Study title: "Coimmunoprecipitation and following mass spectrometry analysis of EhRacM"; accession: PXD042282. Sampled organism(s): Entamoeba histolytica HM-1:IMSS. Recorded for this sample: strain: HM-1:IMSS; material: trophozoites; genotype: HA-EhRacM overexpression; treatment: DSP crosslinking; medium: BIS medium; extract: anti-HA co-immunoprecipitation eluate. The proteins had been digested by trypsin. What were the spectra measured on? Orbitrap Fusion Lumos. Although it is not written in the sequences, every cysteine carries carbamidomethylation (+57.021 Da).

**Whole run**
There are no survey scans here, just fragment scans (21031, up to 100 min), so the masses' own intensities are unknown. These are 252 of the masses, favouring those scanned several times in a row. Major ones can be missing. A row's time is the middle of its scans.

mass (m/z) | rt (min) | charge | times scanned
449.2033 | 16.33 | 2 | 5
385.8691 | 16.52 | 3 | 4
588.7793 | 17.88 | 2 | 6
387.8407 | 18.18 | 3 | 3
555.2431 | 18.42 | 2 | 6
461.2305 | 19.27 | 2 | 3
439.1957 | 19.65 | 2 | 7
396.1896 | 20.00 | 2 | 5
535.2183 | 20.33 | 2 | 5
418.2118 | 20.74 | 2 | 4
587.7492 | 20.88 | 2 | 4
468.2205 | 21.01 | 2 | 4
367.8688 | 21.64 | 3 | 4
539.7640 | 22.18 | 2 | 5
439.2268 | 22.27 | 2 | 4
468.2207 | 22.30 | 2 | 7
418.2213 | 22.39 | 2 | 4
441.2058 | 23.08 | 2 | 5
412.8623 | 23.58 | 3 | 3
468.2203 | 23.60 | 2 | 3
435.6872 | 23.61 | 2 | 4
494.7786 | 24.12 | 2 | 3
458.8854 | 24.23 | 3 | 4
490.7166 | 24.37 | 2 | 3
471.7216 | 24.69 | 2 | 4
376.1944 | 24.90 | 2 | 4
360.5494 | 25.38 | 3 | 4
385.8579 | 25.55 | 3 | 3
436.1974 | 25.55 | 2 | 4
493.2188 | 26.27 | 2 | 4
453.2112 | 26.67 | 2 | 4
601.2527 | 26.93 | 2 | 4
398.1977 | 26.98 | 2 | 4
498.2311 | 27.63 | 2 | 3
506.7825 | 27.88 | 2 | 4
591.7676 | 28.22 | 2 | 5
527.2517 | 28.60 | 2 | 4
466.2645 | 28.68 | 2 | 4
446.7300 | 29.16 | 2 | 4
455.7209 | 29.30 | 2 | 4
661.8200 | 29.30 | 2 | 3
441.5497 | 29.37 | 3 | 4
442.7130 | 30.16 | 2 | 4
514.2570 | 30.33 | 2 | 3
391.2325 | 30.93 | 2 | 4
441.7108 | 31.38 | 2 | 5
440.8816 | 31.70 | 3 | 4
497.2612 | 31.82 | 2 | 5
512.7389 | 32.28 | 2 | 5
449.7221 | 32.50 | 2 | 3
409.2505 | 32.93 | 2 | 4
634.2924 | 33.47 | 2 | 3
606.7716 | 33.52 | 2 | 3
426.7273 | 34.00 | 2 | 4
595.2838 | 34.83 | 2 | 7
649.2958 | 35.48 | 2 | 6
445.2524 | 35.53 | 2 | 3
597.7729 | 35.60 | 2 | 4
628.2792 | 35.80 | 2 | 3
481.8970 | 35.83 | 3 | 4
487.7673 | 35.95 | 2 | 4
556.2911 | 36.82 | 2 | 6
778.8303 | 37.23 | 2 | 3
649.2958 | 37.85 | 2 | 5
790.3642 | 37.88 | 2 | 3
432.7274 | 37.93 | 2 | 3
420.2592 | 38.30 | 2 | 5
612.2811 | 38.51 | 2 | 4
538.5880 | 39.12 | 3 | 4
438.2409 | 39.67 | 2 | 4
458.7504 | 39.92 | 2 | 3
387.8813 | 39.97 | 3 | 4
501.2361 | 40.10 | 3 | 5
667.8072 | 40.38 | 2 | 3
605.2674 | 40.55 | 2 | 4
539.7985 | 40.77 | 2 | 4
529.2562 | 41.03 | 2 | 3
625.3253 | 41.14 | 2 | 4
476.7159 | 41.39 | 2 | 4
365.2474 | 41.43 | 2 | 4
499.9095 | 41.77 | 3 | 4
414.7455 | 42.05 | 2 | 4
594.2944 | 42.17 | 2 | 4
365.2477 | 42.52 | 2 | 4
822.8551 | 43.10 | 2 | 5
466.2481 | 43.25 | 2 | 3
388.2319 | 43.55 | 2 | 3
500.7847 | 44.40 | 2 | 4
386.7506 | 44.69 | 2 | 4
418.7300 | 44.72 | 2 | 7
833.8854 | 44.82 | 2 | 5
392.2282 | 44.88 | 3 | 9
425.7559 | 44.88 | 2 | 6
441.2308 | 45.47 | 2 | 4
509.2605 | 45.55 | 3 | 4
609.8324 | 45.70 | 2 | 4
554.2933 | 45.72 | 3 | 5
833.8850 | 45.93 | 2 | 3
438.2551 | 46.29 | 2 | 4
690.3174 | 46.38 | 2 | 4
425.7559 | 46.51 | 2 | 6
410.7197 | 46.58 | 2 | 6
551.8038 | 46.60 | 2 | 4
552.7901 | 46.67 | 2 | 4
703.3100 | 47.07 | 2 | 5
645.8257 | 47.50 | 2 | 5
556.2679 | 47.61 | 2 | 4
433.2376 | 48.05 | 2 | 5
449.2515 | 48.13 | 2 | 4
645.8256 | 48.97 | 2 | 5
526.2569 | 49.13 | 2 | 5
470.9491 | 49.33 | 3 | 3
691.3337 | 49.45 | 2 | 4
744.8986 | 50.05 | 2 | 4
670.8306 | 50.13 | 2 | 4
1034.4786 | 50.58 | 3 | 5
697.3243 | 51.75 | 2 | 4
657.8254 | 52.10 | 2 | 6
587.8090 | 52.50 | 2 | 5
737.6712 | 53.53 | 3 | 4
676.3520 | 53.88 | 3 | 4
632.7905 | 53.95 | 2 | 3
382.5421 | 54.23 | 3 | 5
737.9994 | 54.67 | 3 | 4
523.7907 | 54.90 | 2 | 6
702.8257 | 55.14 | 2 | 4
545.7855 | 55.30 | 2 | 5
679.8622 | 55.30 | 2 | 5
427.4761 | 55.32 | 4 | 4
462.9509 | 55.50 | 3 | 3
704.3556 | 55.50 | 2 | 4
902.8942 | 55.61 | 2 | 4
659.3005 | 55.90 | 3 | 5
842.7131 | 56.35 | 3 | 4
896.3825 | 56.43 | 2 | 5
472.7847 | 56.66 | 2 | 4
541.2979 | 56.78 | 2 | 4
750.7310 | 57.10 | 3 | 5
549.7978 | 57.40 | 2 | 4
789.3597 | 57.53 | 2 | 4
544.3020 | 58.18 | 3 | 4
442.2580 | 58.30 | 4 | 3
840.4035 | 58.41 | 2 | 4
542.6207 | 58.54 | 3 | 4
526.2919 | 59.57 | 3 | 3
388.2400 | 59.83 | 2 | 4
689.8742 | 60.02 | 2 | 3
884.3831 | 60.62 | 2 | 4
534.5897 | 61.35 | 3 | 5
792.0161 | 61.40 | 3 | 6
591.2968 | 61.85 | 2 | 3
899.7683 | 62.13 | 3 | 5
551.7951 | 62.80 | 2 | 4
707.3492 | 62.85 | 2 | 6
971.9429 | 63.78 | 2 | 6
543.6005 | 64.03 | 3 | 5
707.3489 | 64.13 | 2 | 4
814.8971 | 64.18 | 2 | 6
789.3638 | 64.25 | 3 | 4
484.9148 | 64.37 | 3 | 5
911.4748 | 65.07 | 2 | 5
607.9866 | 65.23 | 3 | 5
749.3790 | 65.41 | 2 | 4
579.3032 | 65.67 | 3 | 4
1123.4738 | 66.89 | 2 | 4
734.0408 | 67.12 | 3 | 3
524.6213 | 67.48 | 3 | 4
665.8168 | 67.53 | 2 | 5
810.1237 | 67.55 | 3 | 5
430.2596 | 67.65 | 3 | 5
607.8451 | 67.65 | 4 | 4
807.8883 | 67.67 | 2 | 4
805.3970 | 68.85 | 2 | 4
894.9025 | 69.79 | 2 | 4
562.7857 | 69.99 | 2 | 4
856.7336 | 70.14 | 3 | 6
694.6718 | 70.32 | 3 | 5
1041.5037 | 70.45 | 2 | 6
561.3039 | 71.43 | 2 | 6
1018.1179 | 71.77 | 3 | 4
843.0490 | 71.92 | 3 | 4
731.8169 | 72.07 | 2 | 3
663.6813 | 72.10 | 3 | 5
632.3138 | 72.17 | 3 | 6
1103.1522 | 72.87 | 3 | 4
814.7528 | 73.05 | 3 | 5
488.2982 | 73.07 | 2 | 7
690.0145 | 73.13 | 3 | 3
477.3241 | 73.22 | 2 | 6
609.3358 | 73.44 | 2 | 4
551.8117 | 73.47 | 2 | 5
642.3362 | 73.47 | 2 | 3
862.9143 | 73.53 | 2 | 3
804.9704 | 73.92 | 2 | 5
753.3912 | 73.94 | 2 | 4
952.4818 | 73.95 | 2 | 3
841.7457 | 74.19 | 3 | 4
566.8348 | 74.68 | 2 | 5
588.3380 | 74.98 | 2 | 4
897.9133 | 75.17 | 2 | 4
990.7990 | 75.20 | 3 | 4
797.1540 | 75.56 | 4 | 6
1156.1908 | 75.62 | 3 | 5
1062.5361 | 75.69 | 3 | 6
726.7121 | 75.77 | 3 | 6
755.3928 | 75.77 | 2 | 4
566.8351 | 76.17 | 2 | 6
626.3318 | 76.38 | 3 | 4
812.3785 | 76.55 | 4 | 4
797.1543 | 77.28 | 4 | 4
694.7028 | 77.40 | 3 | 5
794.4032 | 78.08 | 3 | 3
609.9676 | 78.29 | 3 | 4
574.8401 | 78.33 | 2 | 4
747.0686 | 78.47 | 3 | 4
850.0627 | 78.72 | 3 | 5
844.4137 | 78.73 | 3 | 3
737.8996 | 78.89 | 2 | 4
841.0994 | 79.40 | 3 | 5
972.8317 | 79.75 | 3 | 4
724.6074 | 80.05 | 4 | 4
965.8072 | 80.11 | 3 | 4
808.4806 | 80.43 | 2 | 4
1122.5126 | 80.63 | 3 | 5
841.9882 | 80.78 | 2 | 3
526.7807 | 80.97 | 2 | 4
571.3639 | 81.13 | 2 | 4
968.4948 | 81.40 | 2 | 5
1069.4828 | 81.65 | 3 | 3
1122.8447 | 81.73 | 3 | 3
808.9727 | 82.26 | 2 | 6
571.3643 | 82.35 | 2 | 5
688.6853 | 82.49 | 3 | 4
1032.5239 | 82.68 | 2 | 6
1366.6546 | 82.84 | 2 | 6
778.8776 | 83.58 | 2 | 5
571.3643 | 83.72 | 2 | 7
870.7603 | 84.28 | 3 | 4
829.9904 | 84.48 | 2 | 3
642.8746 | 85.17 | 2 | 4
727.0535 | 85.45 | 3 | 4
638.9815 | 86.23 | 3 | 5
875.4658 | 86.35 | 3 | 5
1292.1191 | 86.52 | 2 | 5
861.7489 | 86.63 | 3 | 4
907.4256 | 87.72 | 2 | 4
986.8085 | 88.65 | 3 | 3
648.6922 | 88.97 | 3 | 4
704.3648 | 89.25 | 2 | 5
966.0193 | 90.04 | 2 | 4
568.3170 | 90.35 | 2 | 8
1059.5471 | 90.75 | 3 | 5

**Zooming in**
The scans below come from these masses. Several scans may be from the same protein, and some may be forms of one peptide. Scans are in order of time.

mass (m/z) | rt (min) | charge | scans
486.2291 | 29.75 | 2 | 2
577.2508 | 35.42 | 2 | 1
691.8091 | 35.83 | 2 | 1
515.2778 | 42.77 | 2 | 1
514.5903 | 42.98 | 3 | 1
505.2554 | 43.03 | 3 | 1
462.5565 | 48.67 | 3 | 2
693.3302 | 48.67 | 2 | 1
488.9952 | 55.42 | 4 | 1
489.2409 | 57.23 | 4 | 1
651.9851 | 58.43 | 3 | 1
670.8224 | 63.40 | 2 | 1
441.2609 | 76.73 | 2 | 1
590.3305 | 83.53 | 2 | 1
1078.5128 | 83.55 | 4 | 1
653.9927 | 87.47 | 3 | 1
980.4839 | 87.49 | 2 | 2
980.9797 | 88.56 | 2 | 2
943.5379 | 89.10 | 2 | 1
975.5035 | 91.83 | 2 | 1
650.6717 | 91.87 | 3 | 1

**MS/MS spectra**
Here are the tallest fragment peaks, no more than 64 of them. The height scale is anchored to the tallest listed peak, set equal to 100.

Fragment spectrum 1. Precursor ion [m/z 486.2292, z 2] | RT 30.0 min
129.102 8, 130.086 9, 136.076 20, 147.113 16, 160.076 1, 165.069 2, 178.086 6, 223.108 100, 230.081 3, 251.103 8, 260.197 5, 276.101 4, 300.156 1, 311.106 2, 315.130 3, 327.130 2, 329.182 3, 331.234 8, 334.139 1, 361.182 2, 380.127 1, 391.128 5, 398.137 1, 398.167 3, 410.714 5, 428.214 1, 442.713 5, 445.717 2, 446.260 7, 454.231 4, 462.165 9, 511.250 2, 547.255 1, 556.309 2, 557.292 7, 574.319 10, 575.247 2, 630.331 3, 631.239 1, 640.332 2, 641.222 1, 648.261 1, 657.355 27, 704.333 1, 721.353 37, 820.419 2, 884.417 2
Best match: SYM[+15.9949]QDALK
P(correct): 99%
From: Glycosyltransferase, putative (EHI_085980, C4M353)
Ions assigned: 129.102 = y(1)-H2O, 130.086 = y(1)-NH3, 136.076 = imm. Y, 147.113 = y(1), 223.108 = a(2), 251.103 = b(2), 260.197 = y(2), 276.101 = int M[+15.9949]Q, 300.156 = int DAL, 311.106 = int YM[+15.9949], 315.130 = int QDA, 329.182 = y(6)-CH4SO^2, 331.234 = y(3), 334.139 = b(3)-CH4SO, 361.182 = y(6)^2, 380.127 = b(3)-H2O, 391.128 = int M[+15.9949]QD, 398.137 = b(3), 410.714 = y(7)-CH4SO^2, 428.214 = int QDAL, 442.713 = y(7)^2, 446.260 = y(4), 454.231 = p-CH4SO^2, 462.165 = int M[+15.9949]QDA, 556.309 = y(5)-H2O, 557.292 = y(5)-NH3, 574.319 = y(5), 641.222 = b(5), 648.261 = b(6)-CH4SO, 657.355 = y(6)-CH4SO, 704.333 = y(6)-NH3, 721.353 = y(6), 820.419 = y(7)-CH4SO, 884.417 = y(7)

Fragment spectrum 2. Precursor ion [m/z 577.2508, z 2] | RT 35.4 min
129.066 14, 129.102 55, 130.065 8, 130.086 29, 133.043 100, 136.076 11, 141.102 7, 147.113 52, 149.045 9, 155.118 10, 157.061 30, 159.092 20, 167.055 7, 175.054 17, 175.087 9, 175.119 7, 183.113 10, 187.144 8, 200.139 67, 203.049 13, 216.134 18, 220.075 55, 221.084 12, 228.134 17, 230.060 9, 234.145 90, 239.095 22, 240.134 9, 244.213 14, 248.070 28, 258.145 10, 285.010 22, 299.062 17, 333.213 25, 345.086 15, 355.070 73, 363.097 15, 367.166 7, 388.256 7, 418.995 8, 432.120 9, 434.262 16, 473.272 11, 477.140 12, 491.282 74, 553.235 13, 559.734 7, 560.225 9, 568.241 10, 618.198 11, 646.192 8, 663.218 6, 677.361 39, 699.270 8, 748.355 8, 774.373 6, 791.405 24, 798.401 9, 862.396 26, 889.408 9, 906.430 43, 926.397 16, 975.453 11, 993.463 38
Best match: CSDNWGTVSK
P(correct): 99%
From: Glycosyltransferase, putative (EHI_085980, C4M353)
Ions assigned: 129.102 = y(1)-H2O, 130.086 = y(1)-NH3, 133.043 = a(1), 147.113 = y(1), 159.092 = imm. W, 216.134 = y(2)-H2O, 220.075 = a(2), 230.060 = b(2)-H2O, 234.145 = y(2), 240.134 = int GTV-H2O, 248.070 = b(2), 258.145 = int GTV, 333.213 = y(3), 345.086 = b(3)-H2O, 363.097 = b(3), 434.262 = y(4), 473.272 = y(5)-H2O, 477.140 = b(4), 491.282 = y(5), 568.241 = p-H2O^2, 646.192 = b(5)-NH3, 663.218 = b(5), 677.361 = y(6), 774.373 = y(7)-NH3, 791.405 = y(7), 889.408 = y(8)-NH3, 906.430 = y(8), 975.453 = y(9)-H2O, 993.463 = y(9)

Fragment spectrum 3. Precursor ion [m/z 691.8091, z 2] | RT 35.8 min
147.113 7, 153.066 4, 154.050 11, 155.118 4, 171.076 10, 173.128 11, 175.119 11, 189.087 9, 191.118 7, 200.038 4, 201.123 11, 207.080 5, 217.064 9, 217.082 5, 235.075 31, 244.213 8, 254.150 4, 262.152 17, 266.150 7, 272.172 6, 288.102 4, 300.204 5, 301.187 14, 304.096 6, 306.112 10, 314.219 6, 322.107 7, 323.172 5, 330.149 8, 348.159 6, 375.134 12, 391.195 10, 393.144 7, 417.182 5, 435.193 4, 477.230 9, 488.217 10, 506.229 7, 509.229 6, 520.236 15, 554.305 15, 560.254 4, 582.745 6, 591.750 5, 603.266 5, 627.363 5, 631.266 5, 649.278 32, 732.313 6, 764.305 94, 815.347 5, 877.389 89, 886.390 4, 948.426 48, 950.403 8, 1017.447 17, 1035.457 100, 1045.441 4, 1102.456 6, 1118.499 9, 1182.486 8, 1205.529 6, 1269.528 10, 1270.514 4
Best match: LSM[+15.9949]SAIDEEESR
P(correct): 99%
From: ER membrane protein complex subunit 7 beta-sandwich domain-containing protein (EHI_174660, C4LZL1)
Ions assigned: 173.128 = a(2), 175.119 = y(1), 189.087 = int ES-CO, 201.123 = b(2), 207.080 = int SM[+15.9949]-CO, 217.064 = int SM[+15.9949]-H2O, 217.082 = int ES, 235.075 = int SM[+15.9949], 262.152 = y(2), 288.102 = int M[+15.9949]SA-H2O, 304.096 = int SM[+15.9949]S-H2O, 306.112 = int M[+15.9949]SA, 322.107 = int SM[+15.9949]S, 330.149 = b(3)-H2O, 348.159 = b(3), 391.195 = y(3), 393.144 = int SM[+15.9949]SA, 417.182 = b(4)-H2O, 435.193 = b(4), 488.217 = b(5)-H2O, 506.229 = b(5), 509.229 = y(9)-H2O^2, 520.236 = y(4), 582.745 = y(10)-H2O^2, 591.750 = y(10)^2, 631.266 = y(5)-H2O, 649.278 = y(5), 764.305 = y(6), 877.389 = y(7), 948.426 = y(8), 1017.447 = y(9)-H2O, 1035.457 = y(9), 1118.499 = y(10)-CH4SO, 1182.486 = y(10), 1205.529 = y(11)-CH4SO, 1269.528 = y(11)

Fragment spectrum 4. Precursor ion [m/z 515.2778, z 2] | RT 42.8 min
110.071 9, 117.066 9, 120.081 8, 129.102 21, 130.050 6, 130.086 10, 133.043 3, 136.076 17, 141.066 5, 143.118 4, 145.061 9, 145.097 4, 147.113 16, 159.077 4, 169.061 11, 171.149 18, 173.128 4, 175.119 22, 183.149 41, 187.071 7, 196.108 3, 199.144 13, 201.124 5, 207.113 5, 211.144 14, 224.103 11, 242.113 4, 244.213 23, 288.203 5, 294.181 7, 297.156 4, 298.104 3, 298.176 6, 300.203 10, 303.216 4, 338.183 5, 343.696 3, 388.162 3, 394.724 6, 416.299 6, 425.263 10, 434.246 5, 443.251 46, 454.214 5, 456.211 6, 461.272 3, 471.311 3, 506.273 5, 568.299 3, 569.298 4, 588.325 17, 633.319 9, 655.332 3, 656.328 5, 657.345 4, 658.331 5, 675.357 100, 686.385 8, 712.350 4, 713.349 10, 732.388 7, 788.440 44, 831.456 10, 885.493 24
Best match: GSPLSYHLR
P(correct): 99%
From: Glycosyltransferase, putative (EHI_085980, C4M353)
Ions assigned: 110.071 = imm. H, 117.066 = a(2), 136.076 = imm. Y, 145.061 = b(2), 173.128 = int LS-CO, 175.119 = y(1), 183.149 = int PL-CO, 201.124 = int LS, 211.144 = int PL, 224.103 = b(3)-H2O, 242.113 = b(3), 288.203 = y(2), 298.176 = int SPL, 338.183 = y(5)^2, 388.162 = int SYH, 394.724 = y(6)^2, 425.263 = y(3), 434.246 = y(7)-H2O^2, 443.251 = y(7)^2, 506.273 = p-H2O^2, 588.325 = y(4), 657.345 = y(5)-H2O, 658.331 = y(5)-NH3, 675.357 = y(5), 788.440 = y(6), 885.493 = y(7)

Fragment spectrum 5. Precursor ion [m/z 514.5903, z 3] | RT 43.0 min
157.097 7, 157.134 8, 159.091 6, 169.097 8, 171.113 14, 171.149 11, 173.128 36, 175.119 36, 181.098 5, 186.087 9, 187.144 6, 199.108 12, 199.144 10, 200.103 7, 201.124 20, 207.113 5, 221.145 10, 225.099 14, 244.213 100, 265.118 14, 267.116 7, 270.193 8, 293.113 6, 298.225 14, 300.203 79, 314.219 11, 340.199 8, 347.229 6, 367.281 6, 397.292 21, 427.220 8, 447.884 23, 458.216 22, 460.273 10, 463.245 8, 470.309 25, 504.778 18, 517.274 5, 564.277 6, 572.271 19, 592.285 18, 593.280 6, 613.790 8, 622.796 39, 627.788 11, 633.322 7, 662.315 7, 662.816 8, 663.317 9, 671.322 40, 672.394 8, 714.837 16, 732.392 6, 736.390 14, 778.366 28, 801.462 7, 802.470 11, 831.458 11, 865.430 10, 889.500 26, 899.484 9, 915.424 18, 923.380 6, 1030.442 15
Best match: ISPTLDHWECKR
P(correct): 99%
From: Glycosyltransferase, putative (EHI_085980, C4M353)
Ions assigned: 159.091 = imm. W, 173.128 = a(2), 175.119 = y(1), 201.124 = b(2), 427.220 = int PTLD, 447.884 = y(10)^3, 458.216 = y(6)^2, 463.245 = y(3), 564.277 = int PTLDH, 572.271 = y(8)^2, 592.285 = y(4), 613.790 = y(9)-H2O^2, 622.796 = y(9)^2, 662.315 = y(10)-H2O^2, 662.816 = y(10)-H2O^2 M+1, 663.317 = y(10)-H2O^2 M+2, 671.322 = y(10)^2, 714.837 = y(11)^2, 778.366 = y(5), 915.424 = y(6)

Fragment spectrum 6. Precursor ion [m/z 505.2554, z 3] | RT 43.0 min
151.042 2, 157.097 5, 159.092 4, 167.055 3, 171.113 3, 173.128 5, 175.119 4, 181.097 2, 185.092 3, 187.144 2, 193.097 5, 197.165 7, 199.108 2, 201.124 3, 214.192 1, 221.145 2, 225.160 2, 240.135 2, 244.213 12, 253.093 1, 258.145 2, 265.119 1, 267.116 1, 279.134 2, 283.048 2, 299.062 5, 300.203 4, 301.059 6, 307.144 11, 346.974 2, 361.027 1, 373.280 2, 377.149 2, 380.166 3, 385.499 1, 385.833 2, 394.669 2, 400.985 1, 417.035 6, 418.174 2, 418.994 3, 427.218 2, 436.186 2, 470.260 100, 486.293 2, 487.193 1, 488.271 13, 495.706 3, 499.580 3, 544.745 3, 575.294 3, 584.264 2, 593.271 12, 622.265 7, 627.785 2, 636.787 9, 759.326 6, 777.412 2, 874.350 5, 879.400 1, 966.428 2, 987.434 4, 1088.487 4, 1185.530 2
Best match: KISPTLDHWECK
P(correct): 99%
From: Glycosyltransferase, putative (EHI_085980, C4M353)
Ions assigned: 159.092 = imm. W, 214.192 = a(2), 225.160 = b(2)-NH3, 307.144 = y(2), 380.166 = y(5)^2, 418.174 = y(3)-H2O, 427.218 = int PTLD, 436.186 = y(3), 499.580 = p-NH3^3, 544.745 = y(8)^2, 584.264 = y(9)-H2O^2, 593.271 = y(9)^2, 622.265 = y(4), 627.785 = y(10)-H2O^2, 636.787 = y(10)^2, 759.326 = y(5), 874.350 = y(6), 987.434 = y(7), 1088.487 = y(8), 1185.530 = y(9)

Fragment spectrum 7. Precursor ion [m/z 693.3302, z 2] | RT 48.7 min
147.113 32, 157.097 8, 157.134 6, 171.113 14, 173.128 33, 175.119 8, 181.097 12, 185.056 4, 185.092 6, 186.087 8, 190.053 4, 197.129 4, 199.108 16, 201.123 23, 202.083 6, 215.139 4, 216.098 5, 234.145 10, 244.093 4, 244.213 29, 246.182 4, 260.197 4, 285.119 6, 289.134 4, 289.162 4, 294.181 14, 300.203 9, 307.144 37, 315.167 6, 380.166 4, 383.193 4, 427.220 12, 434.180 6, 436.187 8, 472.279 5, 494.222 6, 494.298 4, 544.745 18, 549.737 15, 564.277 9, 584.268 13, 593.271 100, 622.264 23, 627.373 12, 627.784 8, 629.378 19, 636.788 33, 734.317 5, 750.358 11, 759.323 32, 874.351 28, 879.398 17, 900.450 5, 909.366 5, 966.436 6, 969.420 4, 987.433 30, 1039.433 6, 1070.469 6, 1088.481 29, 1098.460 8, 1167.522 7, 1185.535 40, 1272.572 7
Relative to scan 6, this peptide measures about 128.10 Da lighter. Recurring here: scan 6's y(5)^2, y(6), y(7), y(8), y(8)^2, y(9), y(9)^2 and y(10)^2.
Best match: ISPTLDHWECK
P(correct): 99%
From: Glycosyltransferase, putative (EHI_085980, C4M353)
Ions assigned: 147.113 = y(1), 157.097 = int SP-CO, 171.113 = int PT-CO, 173.128 = a(2), 181.097 = int PT-H2O, 185.092 = int SP, 197.129 = int TL-H2O, 199.108 = int PT, 201.123 = b(2), 215.139 = int TL, 289.134 = y(2)-H2O, 307.144 = y(2), 380.166 = y(5)^2, 427.220 = int PTLD, 436.187 = y(3), 494.222 = y(7)^2, 494.298 = b(5)-H2O, 544.745 = y(8)^2, 564.277 = int PTLDH, 584.268 = y(9)-H2O^2, 593.271 = y(9)^2, 622.264 = y(4), 627.784 = y(10)-H2O^2, 636.788 = y(10)^2, 750.358 = int PTLDHW, 759.323 = y(5), 874.351 = y(6), 969.420 = y(7)-H2O, 987.433 = y(7), 1070.469 = y(8)-H2O, 1088.481 = y(8), 1167.522 = y(9)-H2O, 1185.535 = y(9), 1272.572 = y(10)

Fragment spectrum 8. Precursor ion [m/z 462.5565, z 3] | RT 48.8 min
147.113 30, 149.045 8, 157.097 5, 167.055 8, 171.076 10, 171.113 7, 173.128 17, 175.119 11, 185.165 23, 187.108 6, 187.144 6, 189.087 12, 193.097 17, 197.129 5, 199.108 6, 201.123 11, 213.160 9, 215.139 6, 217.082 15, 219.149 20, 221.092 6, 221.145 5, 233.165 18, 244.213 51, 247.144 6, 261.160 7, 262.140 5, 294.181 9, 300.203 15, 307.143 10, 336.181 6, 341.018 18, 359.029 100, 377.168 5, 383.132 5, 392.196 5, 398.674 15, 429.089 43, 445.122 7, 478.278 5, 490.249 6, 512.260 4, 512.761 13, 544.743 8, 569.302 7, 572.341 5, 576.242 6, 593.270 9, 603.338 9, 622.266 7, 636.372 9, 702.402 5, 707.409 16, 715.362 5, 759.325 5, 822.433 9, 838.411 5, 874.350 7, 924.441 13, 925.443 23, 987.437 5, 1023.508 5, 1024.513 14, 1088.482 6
Same neutral mass as scan 7, at another charge and at about the same time. Shared peaks include scan 7's y(2), y(4), y(5), y(6), y(7), y(8), y(8)^2 and y(9)^2.
Best match: ISPTLDHWECK
P(correct): 90%
From: Glycosyltransferase, putative (EHI_085980, C4M353)
Ions assigned: 147.113 = y(1), 173.128 = a(2), 201.123 = b(2), 307.143 = y(2), 544.743 = y(8)^2, 593.270 = y(9)^2, 622.266 = y(4), 759.325 = y(5), 874.350 = y(6), 987.437 = y(7), 1088.482 = y(8)

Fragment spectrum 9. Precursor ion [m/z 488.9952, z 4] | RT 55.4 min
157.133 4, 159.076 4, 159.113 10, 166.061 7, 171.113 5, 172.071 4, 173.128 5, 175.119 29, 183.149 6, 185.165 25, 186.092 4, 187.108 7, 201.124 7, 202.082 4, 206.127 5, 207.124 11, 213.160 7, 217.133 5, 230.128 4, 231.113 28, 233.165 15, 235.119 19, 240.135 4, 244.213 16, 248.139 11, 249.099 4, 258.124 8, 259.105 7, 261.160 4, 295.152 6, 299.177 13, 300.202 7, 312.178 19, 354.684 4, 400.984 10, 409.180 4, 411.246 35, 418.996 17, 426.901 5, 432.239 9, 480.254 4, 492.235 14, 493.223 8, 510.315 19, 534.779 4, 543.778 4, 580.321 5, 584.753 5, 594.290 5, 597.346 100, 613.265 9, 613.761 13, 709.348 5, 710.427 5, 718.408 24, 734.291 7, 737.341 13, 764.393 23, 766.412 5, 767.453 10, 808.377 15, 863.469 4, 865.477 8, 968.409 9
Best match: QFPHPFACSNGISVVHR
P(correct): 99%
From: Glycosyltransferase, putative (EHI_085980, C4M353)
Ions assigned: 159.113 = int SV-CO, 171.113 = int GI, 172.071 = int NG, 173.128 = int IS-CO, 175.119 = y(1), 187.108 = int SV, 201.124 = int IS, 202.082 = int SN, 206.127 = y(3)^2, 207.124 = int PH-CO, 235.119 = int PH, 248.139 = a(2), 258.124 = b(2)-H2O, 259.105 = b(2)-NH3, 295.152 = y(2)-NH3, 299.177 = y(5)^2, 312.178 = y(2), 411.246 = y(3), 492.235 = b(4)-H2O, 493.223 = b(8)^2, 510.315 = y(4), 580.321 = y(5)-NH3, 584.753 = b(10)-H2O^2, 597.346 = y(5), 613.265 = b(11)-H2O^2, 613.761 = b(11)-NH3^2, 710.427 = y(6), 737.341 = b(6)-NH3, 767.453 = y(7), 808.377 = b(7)-NH3, 968.409 = b(8)-NH3

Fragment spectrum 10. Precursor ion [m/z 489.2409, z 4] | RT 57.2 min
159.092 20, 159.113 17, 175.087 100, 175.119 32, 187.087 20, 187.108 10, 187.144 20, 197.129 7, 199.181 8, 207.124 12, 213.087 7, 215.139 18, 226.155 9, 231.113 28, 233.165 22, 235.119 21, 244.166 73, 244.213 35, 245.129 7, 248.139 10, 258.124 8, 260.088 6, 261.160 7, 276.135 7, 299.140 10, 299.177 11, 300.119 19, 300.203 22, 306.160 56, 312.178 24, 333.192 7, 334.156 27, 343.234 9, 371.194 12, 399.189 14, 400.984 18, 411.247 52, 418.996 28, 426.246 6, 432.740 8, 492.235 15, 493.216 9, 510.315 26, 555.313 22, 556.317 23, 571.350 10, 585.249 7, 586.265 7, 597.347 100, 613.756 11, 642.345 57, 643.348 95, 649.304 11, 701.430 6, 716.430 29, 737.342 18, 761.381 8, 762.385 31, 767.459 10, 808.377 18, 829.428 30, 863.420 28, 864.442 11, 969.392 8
Best match: QFPHPFACSN[+0.9840]GISVVHR
P(correct): 50%
From: Glycosyltransferase, putative (EHI_085980, C4M353), if the peptide is right
Ions assigned: 175.119 = y(1), 248.139 = a(2), 258.124 = b(2)-H2O, 260.088 = int SN[+0.9840]G, 276.135 = b(2), 299.177 = y(5)^2, 312.178 = y(2), 411.247 = y(3), 432.740 = y(8)-H2O^2, 492.235 = b(4)-H2O, 510.315 = y(4), 585.249 = b(10)-H2O^2, 597.347 = y(5), 613.756 = b(11)-H2O^2, 737.342 = b(6)-NH3, 767.459 = y(7), 808.377 = b(7)-NH3

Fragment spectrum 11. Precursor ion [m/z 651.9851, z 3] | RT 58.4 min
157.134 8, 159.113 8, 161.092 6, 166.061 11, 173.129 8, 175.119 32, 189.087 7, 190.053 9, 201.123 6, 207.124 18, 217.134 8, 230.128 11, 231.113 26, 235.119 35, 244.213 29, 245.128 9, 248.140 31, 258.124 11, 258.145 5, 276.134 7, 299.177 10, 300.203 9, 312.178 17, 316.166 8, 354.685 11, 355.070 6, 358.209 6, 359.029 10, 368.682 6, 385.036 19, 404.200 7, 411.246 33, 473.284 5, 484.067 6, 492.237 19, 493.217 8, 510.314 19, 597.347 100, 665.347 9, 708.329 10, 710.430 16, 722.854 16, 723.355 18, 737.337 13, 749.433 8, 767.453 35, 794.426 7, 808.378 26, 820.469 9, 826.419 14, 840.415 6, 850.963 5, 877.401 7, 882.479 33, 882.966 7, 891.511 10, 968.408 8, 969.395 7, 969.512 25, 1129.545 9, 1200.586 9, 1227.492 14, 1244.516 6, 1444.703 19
Relative to scan 9, the neutral mass is about 0.98 Da heavier. The peaks in common include scan 9's y(1), y(2), y(3), y(4), y(5), y(5)^2, y(6) and y(7).
Best match: QFPHPFACSN[+0.9840]GISVVHR
P(correct): 99%
From: Glycosyltransferase, putative (EHI_085980, C4M353)
Ions assigned: 173.129 = int IS-CO, 175.119 = y(1), 201.123 = int IS, 207.124 = int PH-CO, 217.134 = int FP-CO, 235.119 = int PH, 245.128 = int FP, 248.140 = a(2), 258.124 = b(2)-H2O, 258.145 = int GIS, 276.134 = b(2), 299.177 = y(5)^2, 312.178 = y(2), 316.166 = int PFA, 368.682 = b(6)-H2O^2, 404.200 = b(7)-H2O^2, 411.246 = y(3), 492.237 = b(4)-H2O, 493.217 = b(8)^2, 510.314 = y(4), 597.347 = y(5), 710.430 = y(6), 722.854 = y(13)^2, 723.355 = y(13)^2 M+1, 737.337 = b(6)-NH3, 767.453 = y(7), 808.378 = b(7)-NH3, 882.479 = y(8), 968.408 = b(8)-NH3, 969.512 = y(9), 1129.545 = y(10), 1200.586 = y(11), 1227.492 = b(11)-NH3, 1244.516 = b(11), 1444.703 = y(13)

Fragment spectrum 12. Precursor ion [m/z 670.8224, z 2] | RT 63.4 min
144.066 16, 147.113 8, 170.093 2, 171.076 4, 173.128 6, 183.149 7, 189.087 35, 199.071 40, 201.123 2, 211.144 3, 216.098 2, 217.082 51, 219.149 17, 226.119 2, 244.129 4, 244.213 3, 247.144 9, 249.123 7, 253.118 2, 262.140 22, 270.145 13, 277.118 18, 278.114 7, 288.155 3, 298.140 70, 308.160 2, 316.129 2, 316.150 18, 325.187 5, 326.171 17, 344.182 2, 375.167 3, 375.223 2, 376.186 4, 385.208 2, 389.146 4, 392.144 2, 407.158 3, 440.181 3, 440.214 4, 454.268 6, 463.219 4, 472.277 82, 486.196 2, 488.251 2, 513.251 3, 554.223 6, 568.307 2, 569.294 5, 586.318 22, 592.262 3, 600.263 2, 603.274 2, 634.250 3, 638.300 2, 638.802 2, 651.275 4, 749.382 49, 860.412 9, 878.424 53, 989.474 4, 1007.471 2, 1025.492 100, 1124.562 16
Best match: DTVFEYNPIDK
P(correct): 99%
From: Glycosyltransferase, putative (EHI_085980, C4M353)
Ions assigned: 147.113 = y(1), 173.128 = int TV-CO, 183.149 = int PI-CO, 189.087 = a(2), 199.071 = b(2)-H2O, 201.123 = int TV, 211.144 = int PI, 217.082 = b(2), 219.149 = int VF-CO, 244.129 = y(2)-H2O, 247.144 = int VF, 249.123 = int FE-CO, 262.140 = y(2), 277.118 = int FE, 278.114 = int YN, 288.155 = a(3), 298.140 = b(3)-H2O, 316.150 = b(3), 325.187 = int NPI, 326.171 = int PID, 375.167 = int YNP, 375.223 = y(3), 376.186 = int VFE, 389.146 = int EYN-H2O, 407.158 = int EYN, 440.181 = int FEY, 440.214 = int NPID, 454.268 = y(4)-H2O, 463.219 = b(4), 472.277 = y(4), 488.251 = int YNPI, 513.251 = y(8)^2, 554.223 = int FEYN, 568.307 = y(5)-H2O, 569.294 = y(5)-NH3, 586.318 = y(5), 592.262 = b(5), 749.382 = y(6), 860.412 = y(7)-H2O, 878.424 = y(7), 1025.492 = y(8), 1124.562 = y(9)

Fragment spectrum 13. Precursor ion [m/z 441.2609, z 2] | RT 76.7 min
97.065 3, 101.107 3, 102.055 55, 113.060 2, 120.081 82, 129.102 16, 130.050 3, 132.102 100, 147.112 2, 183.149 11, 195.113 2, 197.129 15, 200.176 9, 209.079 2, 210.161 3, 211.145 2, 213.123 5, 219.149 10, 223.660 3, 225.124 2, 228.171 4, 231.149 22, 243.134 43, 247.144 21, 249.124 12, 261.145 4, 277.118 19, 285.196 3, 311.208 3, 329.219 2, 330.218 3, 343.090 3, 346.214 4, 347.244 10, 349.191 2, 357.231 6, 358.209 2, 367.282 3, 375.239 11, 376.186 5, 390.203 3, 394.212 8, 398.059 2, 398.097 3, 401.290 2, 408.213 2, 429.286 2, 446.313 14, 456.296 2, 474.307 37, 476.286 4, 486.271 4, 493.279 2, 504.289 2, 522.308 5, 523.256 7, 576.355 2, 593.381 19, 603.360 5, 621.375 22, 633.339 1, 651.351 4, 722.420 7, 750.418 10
Best match: KVFVFEL
P(correct): 99%
From: Glycosyltransferase, putative (EHI_085980, C4M353)
Ions assigned: 101.107 = a(1), 102.055 = imm. E, 120.081 = imm. F, 132.102 = y(1), 200.176 = a(2), 210.161 = b(2)-H2O, 211.145 = b(2)-NH3, 219.149 = int VF-CO, 228.171 = b(2), 243.134 = y(2)-H2O, 247.144 = int VF, 249.124 = int FE-CO, 261.145 = y(2), 277.118 = int FE, 346.214 = int VFV, 347.244 = a(3), 357.231 = b(3)-H2O, 358.209 = b(3)-NH3, 375.239 = b(3), 376.186 = int VFE, 390.203 = y(3)-H2O, 394.212 = int FVF, 408.213 = y(3), 446.313 = a(4), 456.296 = b(4)-H2O, 474.307 = b(4), 493.279 = int VFVF, 523.256 = int FVFE, 593.381 = a(5), 603.360 = b(5)-H2O, 621.375 = b(5), 722.420 = a(6), 750.418 = b(6)

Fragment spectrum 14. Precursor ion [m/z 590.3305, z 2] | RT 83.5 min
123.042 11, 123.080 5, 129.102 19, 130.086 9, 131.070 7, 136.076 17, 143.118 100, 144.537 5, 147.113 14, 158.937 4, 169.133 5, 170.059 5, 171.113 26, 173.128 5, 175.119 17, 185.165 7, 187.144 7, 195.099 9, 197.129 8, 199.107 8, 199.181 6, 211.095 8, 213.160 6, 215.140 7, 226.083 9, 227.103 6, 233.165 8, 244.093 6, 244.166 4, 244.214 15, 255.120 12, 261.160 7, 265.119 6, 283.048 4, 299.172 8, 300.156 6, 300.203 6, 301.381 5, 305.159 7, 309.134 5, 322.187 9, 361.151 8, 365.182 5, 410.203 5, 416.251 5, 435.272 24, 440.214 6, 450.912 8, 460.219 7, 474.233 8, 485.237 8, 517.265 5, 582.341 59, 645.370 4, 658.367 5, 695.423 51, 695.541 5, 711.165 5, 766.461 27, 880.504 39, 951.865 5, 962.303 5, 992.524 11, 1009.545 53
Best match: GIENALFLFR
P(correct): 99%
From: Rab GTPase activating protein, putative (EHI_187060, C4LVS3)
Ions assigned: 143.118 = a(2), 171.113 = b(2), 175.119 = y(1), 226.083 = int EN-H2O, 233.165 = int LF-CO, 244.093 = int EN, 261.160 = int LF, 299.172 = int NAL, 300.156 = b(3), 305.159 = y(2)-NH3, 322.187 = y(2), 435.272 = y(3), 485.237 = b(5), 582.341 = y(4), 695.423 = y(5), 766.461 = y(6), 880.504 = y(7), 992.524 = y(8)-NH3, 1009.545 = y(8)

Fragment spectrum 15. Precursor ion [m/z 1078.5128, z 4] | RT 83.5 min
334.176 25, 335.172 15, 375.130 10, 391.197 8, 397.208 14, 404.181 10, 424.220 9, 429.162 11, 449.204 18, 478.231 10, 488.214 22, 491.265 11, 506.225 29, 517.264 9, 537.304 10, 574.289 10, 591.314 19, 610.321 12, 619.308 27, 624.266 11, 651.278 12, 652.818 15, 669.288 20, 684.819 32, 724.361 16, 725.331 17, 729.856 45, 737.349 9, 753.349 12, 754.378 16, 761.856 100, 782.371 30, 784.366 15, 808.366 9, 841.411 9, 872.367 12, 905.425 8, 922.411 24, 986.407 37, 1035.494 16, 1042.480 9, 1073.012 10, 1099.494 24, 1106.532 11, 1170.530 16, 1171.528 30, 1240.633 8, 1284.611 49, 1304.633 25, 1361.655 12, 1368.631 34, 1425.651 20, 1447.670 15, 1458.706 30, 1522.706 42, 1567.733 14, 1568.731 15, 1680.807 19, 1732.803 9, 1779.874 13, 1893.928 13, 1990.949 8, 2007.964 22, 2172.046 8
Best match: GYIGDLYPDTDLSYIHELPGELVNNPGPTALNM[+15.9949]SM[+15.9949]CALK
P(correct): 90%
From: Glycosyltransferase, putative (EHI_085980, C4M353)
Ions assigned: 334.176 = b(3), 391.197 = b(4), 397.208 = int ELPG, 424.220 = int PGPTA, 429.162 = int PDTD, 449.204 = int YIGD, 478.231 = a(5), 488.214 = b(5)-H2O, 491.265 = y(4), 506.225 = b(5), 537.304 = int PGPTAL, 591.314 = a(6), 610.321 = int PGELVN, 619.308 = b(6), 652.818 = y(12)-CH4SO^2, 684.819 = y(12)^2, 725.331 = y(6), 729.856 = y(14)-CH4SO^2, 753.349 = y(14)-NH3^2, 754.378 = a(7), 761.856 = y(14)^2, 782.371 = b(7), 808.366 = y(7)-CH4SO, 872.367 = y(7), 922.411 = y(8)-CH4SO, 986.407 = y(8), 1035.494 = y(9)-CH4SO, 1073.012 = b(19)-H2O^2, 1099.494 = y(9), 1106.532 = y(30)^3, 1170.530 = y(10), 1304.633 = y(12)-CH4SO, 1361.655 = y(13)-CH4SO, 1368.631 = y(12), 1425.651 = y(13), 1458.706 = y(14)-CH4SO, 1522.706 = y(14)

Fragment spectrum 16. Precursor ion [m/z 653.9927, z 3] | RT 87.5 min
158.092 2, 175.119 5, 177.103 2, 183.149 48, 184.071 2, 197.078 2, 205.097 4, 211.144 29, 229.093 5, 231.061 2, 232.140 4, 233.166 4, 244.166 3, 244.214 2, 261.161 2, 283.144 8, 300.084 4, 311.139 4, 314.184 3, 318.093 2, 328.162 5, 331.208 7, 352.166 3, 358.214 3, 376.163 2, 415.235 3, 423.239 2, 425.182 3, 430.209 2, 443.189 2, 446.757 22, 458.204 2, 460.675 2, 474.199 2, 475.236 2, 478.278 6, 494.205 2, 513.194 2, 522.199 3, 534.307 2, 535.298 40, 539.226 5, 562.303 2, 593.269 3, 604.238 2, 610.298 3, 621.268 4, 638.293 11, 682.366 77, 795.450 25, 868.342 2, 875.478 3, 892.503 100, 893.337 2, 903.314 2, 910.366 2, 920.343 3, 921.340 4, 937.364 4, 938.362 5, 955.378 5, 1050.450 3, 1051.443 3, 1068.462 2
Best match: YFNNVDDSIPLFGFVGR
P(correct): 99%
From: Glycosyltransferase, putative (EHI_085980, C4M353)
Ions assigned: 158.092 = y(1)-NH3, 175.119 = y(1), 177.103 = int FG-CO, 183.149 = int IP-CO, 205.097 = int FG, 211.144 = int IP, 229.093 = int NN, 231.061 = int DD, 232.140 = y(2), 233.166 = int LF-CO, 261.161 = int LF, 283.144 = a(2), 300.084 = int DDS-H2O, 311.139 = b(2), 314.184 = y(3)-NH3, 318.093 = int DDS, 328.162 = int NNV, 331.208 = y(3), 352.166 = int FGF, 358.214 = int PLF, 376.163 = int FNN, 415.235 = int PLFG, 425.182 = b(3), 443.189 = int NNVD, 446.757 = y(8)^2, 478.278 = y(4), 522.199 = b(4)-NH3, 535.298 = y(5), 539.226 = b(4), 562.303 = int PLFGF, 610.298 = a(5), 621.268 = b(5)-NH3, 638.293 = b(5), 682.366 = y(6), 795.450 = y(7), 868.342 = b(7), 875.478 = y(8)-NH3, 892.503 = y(8), 937.364 = b(8)-H2O, 955.378 = b(8), 1050.450 = b(9)-H2O, 1051.443 = b(9)-NH3, 1068.462 = b(9)

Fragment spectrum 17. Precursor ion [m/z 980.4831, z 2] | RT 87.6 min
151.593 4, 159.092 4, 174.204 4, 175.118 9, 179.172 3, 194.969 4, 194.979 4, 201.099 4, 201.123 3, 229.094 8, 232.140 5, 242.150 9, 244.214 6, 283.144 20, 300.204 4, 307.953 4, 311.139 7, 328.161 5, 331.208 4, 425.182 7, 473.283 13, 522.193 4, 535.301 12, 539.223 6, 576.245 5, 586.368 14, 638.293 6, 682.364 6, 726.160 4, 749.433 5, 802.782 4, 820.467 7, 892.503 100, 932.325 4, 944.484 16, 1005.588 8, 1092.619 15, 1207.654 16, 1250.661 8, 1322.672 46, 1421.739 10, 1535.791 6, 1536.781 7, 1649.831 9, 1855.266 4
Same neutral mass as scan 16, in a different charge state and at about the same time. The peaks in common include that scan's b(4), b(5), y(1), y(2), y(3), y(5), y(6) and y(8).
Best match: YFNNVDDSIPLFGFVGR
P(correct): 99%
From: Glycosyltransferase, putative (EHI_085980, C4M353)
Ions assigned: 175.118 = y(1), 201.099 = int NN-CO, 201.123 = int SI, 229.094 = int NN, 232.140 = y(2), 283.144 = a(2), 311.139 = b(2), 328.161 = int NNV, 331.208 = y(3), 425.182 = b(3), 522.193 = b(4)-NH3, 535.301 = y(5), 539.223 = b(4), 638.293 = b(5), 682.364 = y(6), 892.503 = y(8), 1005.588 = y(9), 1092.619 = y(10), 1207.654 = y(11), 1322.672 = y(12), 1421.739 = y(13), 1535.791 = y(14), 1536.781 = y(14) M+1, 1649.831 = y(15)

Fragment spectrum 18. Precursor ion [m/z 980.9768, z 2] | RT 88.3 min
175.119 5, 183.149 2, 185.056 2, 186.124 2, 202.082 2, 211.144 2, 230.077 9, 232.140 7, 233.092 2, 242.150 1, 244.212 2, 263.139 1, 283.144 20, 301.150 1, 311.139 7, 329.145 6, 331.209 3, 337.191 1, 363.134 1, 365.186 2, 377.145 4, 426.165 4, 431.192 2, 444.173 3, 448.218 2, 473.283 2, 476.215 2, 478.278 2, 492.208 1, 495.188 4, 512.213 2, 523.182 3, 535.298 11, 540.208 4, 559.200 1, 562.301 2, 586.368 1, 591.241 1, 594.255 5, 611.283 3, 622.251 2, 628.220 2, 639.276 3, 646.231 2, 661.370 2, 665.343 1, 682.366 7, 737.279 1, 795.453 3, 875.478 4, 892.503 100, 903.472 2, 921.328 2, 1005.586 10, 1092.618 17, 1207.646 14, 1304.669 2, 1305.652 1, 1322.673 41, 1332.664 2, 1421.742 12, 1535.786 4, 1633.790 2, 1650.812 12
Against scan 16, this peptide measures about 0.98 Da heavier. The peaks in common include scan 16's y(1), y(2), y(3), y(4), y(5), y(6), y(7) and y(8). Shifted by that mass: scan 16's b(3) to 426.165, b(4) to 540.208, b(5) to 639.276.
Best match: YFN[+0.9840]NVDDSIPLFGFVGR
P(correct): 99%
From: Glycosyltransferase, putative (EHI_085980, C4M353)
Ions assigned: 175.119 = y(1), 183.149 = int IP-CO, 202.082 = int N[+0.9840]N-CO, 211.144 = int IP, 230.077 = int N[+0.9840]N, 232.140 = y(2), 283.144 = a(2), 311.139 = b(2), 329.145 = int N[+0.9840]NV, 331.209 = y(3), 377.145 = int FN[+0.9840]N, 426.165 = b(3), 444.173 = int N[+0.9840]NVD, 476.215 = int FN[+0.9840]NV, 478.278 = y(4), 512.213 = a(4), 523.182 = b(4)-NH3, 535.298 = y(5), 540.208 = b(4), 562.301 = int PLFGF, 611.283 = a(5), 622.251 = b(5)-NH3, 639.276 = b(5), 661.370 = int PLFGFV, 665.343 = y(6)-NH3, 682.366 = y(6), 737.279 = b(6)-NH3, 795.453 = y(7), 875.478 = y(8)-NH3, 892.503 = y(8), 1005.586 = y(9), 1092.618 = y(10), 1207.646 = y(11), 1304.669 = y(12)-H2O, 1305.652 = y(12)-NH3, 1322.673 = y(12), 1421.742 = y(13), 1535.786 = y(14), 1633.790 = y(15)-NH3, 1650.812 = y(15)

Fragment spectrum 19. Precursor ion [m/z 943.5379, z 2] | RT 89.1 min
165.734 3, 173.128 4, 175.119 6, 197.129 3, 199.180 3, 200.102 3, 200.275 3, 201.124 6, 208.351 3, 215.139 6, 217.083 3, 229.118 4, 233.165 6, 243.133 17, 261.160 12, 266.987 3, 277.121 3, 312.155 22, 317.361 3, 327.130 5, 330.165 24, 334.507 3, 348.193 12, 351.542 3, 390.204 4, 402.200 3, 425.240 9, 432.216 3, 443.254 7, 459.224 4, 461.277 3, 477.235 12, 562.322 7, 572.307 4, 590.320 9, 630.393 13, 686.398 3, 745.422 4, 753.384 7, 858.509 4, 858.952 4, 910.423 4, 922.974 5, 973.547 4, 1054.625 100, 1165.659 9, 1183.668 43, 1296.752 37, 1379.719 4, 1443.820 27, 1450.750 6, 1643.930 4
Best match: IESLFIEPVIDITQLR
P(correct): 99%
From: Rab GTPase activating protein, putative (EHI_187060, C4LVS3)
Ions assigned: 173.128 = int SL-CO, 175.119 = y(1), 197.129 = int PV, 201.124 = int SL, 215.139 = a(2), 217.083 = int ES, 229.118 = int ID, 233.165 = int LF-CO, 243.133 = b(2), 261.160 = int LF, 312.155 = b(3)-H2O, 330.165 = b(3), 348.193 = int SLF, 390.204 = int FIE, 425.240 = b(4)-H2O, 443.254 = b(4), 461.277 = int SLFI, 477.235 = int ESLF, 562.322 = a(5), 572.307 = b(5)-H2O, 590.320 = b(5), 630.393 = y(5), 745.422 = y(6), 858.509 = y(7), 1054.625 = y(9), 1165.659 = y(10)-H2O, 1183.668 = y(10), 1296.752 = y(11), 1443.820 = y(12), 1643.930 = y(14)

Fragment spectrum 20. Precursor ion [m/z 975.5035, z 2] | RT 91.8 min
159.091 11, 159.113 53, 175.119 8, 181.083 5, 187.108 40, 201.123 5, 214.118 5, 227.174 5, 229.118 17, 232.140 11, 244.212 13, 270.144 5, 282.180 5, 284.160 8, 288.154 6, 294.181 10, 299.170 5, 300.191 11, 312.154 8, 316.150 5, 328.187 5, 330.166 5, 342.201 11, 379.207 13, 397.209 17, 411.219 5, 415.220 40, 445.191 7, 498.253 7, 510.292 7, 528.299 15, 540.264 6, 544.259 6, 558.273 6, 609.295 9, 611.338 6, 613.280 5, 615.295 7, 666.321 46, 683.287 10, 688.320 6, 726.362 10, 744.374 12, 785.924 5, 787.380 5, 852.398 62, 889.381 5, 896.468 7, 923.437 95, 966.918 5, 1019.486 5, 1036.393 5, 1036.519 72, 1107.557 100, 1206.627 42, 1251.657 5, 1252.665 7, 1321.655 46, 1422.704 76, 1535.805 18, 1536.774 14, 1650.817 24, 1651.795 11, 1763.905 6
Best match: SVLDLTDVAIAWGTEFGR
P(correct): 99%
From: Glycosyltransferase, putative (EHI_085980, C4M353)
Ions assigned: 159.091 = imm. W, 159.113 = a(2), 175.119 = y(1), 187.108 = b(2), 201.123 = int LD-CO, 229.118 = int LD, 232.140 = y(2), 282.180 = b(3)-H2O, 300.191 = b(3), 312.154 = int DLT-H2O, 316.150 = int TDV, 328.187 = int VLD, 330.166 = int DLT, 342.201 = int LDL, 379.207 = y(3), 397.209 = b(4)-H2O, 415.220 = b(4), 445.191 = int DLTD, 510.292 = b(5)-H2O, 528.299 = b(5), 609.295 = y(5), 611.338 = b(6)-H2O, 666.321 = y(6), 726.362 = b(7)-H2O, 744.374 = b(7), 852.398 = y(7), 896.468 = b(9)-H2O, 923.437 = y(8), 1019.486 = y(9)-NH3, 1036.519 = y(9), 1107.557 = y(10), 1206.627 = y(11), 1321.655 = y(12), 1422.704 = y(13), 1535.805 = y(14), 1650.817 = y(15), 1763.905 = y(16)

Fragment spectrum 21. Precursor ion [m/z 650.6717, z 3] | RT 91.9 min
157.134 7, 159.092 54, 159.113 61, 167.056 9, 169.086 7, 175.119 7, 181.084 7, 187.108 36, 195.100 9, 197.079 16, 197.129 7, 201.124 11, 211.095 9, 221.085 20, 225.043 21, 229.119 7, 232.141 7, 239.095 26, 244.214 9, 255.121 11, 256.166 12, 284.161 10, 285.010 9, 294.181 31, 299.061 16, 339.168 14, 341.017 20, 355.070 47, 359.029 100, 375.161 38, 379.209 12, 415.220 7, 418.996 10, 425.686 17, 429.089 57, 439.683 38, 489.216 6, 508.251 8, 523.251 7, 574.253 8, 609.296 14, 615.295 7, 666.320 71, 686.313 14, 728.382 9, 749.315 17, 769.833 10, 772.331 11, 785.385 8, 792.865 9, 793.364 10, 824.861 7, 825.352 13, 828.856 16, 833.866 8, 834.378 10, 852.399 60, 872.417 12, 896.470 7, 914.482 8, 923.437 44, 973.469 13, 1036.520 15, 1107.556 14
Same neutral mass as scan 20, in a different charge state and at about the same time. Shared peaks include that scan's y(2), y(3), y(5), y(6), y(7), y(8), y(9) and y(10).
Best match: SVLDLTDVAIAWGTEFGR
P(correct): 99%
From: Glycosyltransferase, putative (EHI_085980, C4M353)
Ions assigned: 159.092 = imm. W, 159.113 = a(2), 175.119 = y(1), 187.108 = b(2), 232.141 = y(2), 256.166 = int AIA, 379.209 = y(3), 415.220 = b(4), 508.251 = y(4), 609.296 = y(5), 666.320 = y(6), 852.399 = y(7), 896.470 = b(9)-H2O, 914.482 = b(9), 923.437 = y(8), 1036.520 = y(9), 1107.556 = y(10)

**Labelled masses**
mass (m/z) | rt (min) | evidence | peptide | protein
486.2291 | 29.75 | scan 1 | SYM[+15.9949]QDALK | Glycosyltransferase, putative (C4M353)
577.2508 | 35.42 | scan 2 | CSDNWGTVSK | Glycosyltransferase, putative (C4M353)
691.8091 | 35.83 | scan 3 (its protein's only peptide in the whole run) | LSM[+15.9949]SAIDEEESR | ER membrane protein complex subunit 7 beta-sandwich domain-containing protein (C4LZL1) (rests on one peptide)
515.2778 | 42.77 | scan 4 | GSPLSYHLR | Glycosyltransferase, putative (C4M353)
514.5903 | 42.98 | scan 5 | ISPTLDHWECKR | Glycosyltransferase, putative (C4M353)
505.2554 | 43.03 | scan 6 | KISPTLDHWECK | Glycosyltransferase, putative (C4M353)
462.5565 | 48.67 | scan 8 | ISPTLDHWECK | Glycosyltransferase, putative (C4M353)
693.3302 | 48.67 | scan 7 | ISPTLDHWECK | Glycosyltransferase, putative (C4M353)
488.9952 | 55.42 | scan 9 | QFPHPFACSNGISVVHR | Glycosyltransferase, putative (C4M353)
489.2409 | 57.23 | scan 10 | QFPHPFACSN[+0.9840]GISVVHR (only a guess) | Glycosyltransferase, putative (C4M353), if the peptide is right
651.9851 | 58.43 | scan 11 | QFPHPFACSN[+0.9840]GISVVHR | Glycosyltransferase, putative (C4M353)
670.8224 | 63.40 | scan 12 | DTVFEYNPIDK | Glycosyltransferase, putative (C4M353)
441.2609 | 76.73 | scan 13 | KVFVFEL | Glycosyltransferase, putative (C4M353)
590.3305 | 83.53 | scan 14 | GIENALFLFR | Rab GTPase activating protein, putative (C4LVS3)
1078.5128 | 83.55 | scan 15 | GYIGDLYPDTDLSYIHELPGELVNNPGPTALNM[+15.9949]SM[+15.9949]CALK | Glycosyltransferase, putative (C4M353)
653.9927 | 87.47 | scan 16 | YFNNVDDSIPLFGFVGR | Glycosyltransferase, putative (C4M353)
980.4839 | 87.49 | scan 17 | YFNNVDDSIPLFGFVGR | Glycosyltransferase, putative (C4M353)
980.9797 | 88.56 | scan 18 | YFN[+0.9840]NVDDSIPLFGFVGR | Glycosyltransferase, putative (C4M353)
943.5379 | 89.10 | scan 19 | IESLFIEPVIDITQLR | Rab GTPase activating protein, putative (C4LVS3)
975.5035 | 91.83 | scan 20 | SVLDLTDVAIAWGTEFGR | Glycosyltransferase, putative (C4M353)
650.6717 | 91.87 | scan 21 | SVLDLTDVAIAWGTEFGR | Glycosyltransferase, putative (C4M353)

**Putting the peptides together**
- Scans 1, 2, 4, 5, 6, 7, 8, 9, 11, 12, 13, 15, 16, 17, 18, 20 and 21: 12 peptides of Glycosyltransferase, putative (EHI_085980, C4M353). These scans cover residues 1062-1144, 1150-1162, 1168-1184, 1296-1306, 1348-1365 and 1369-1375 of its 1375 residues. Scan 10 may belong here too.
- Scans 14 and 19: 2 peptides of Rab GTPase activating protein, putative (EHI_187060, C4LVS3). These scans cover residues 5-20 and 310-319 of its 447 residues.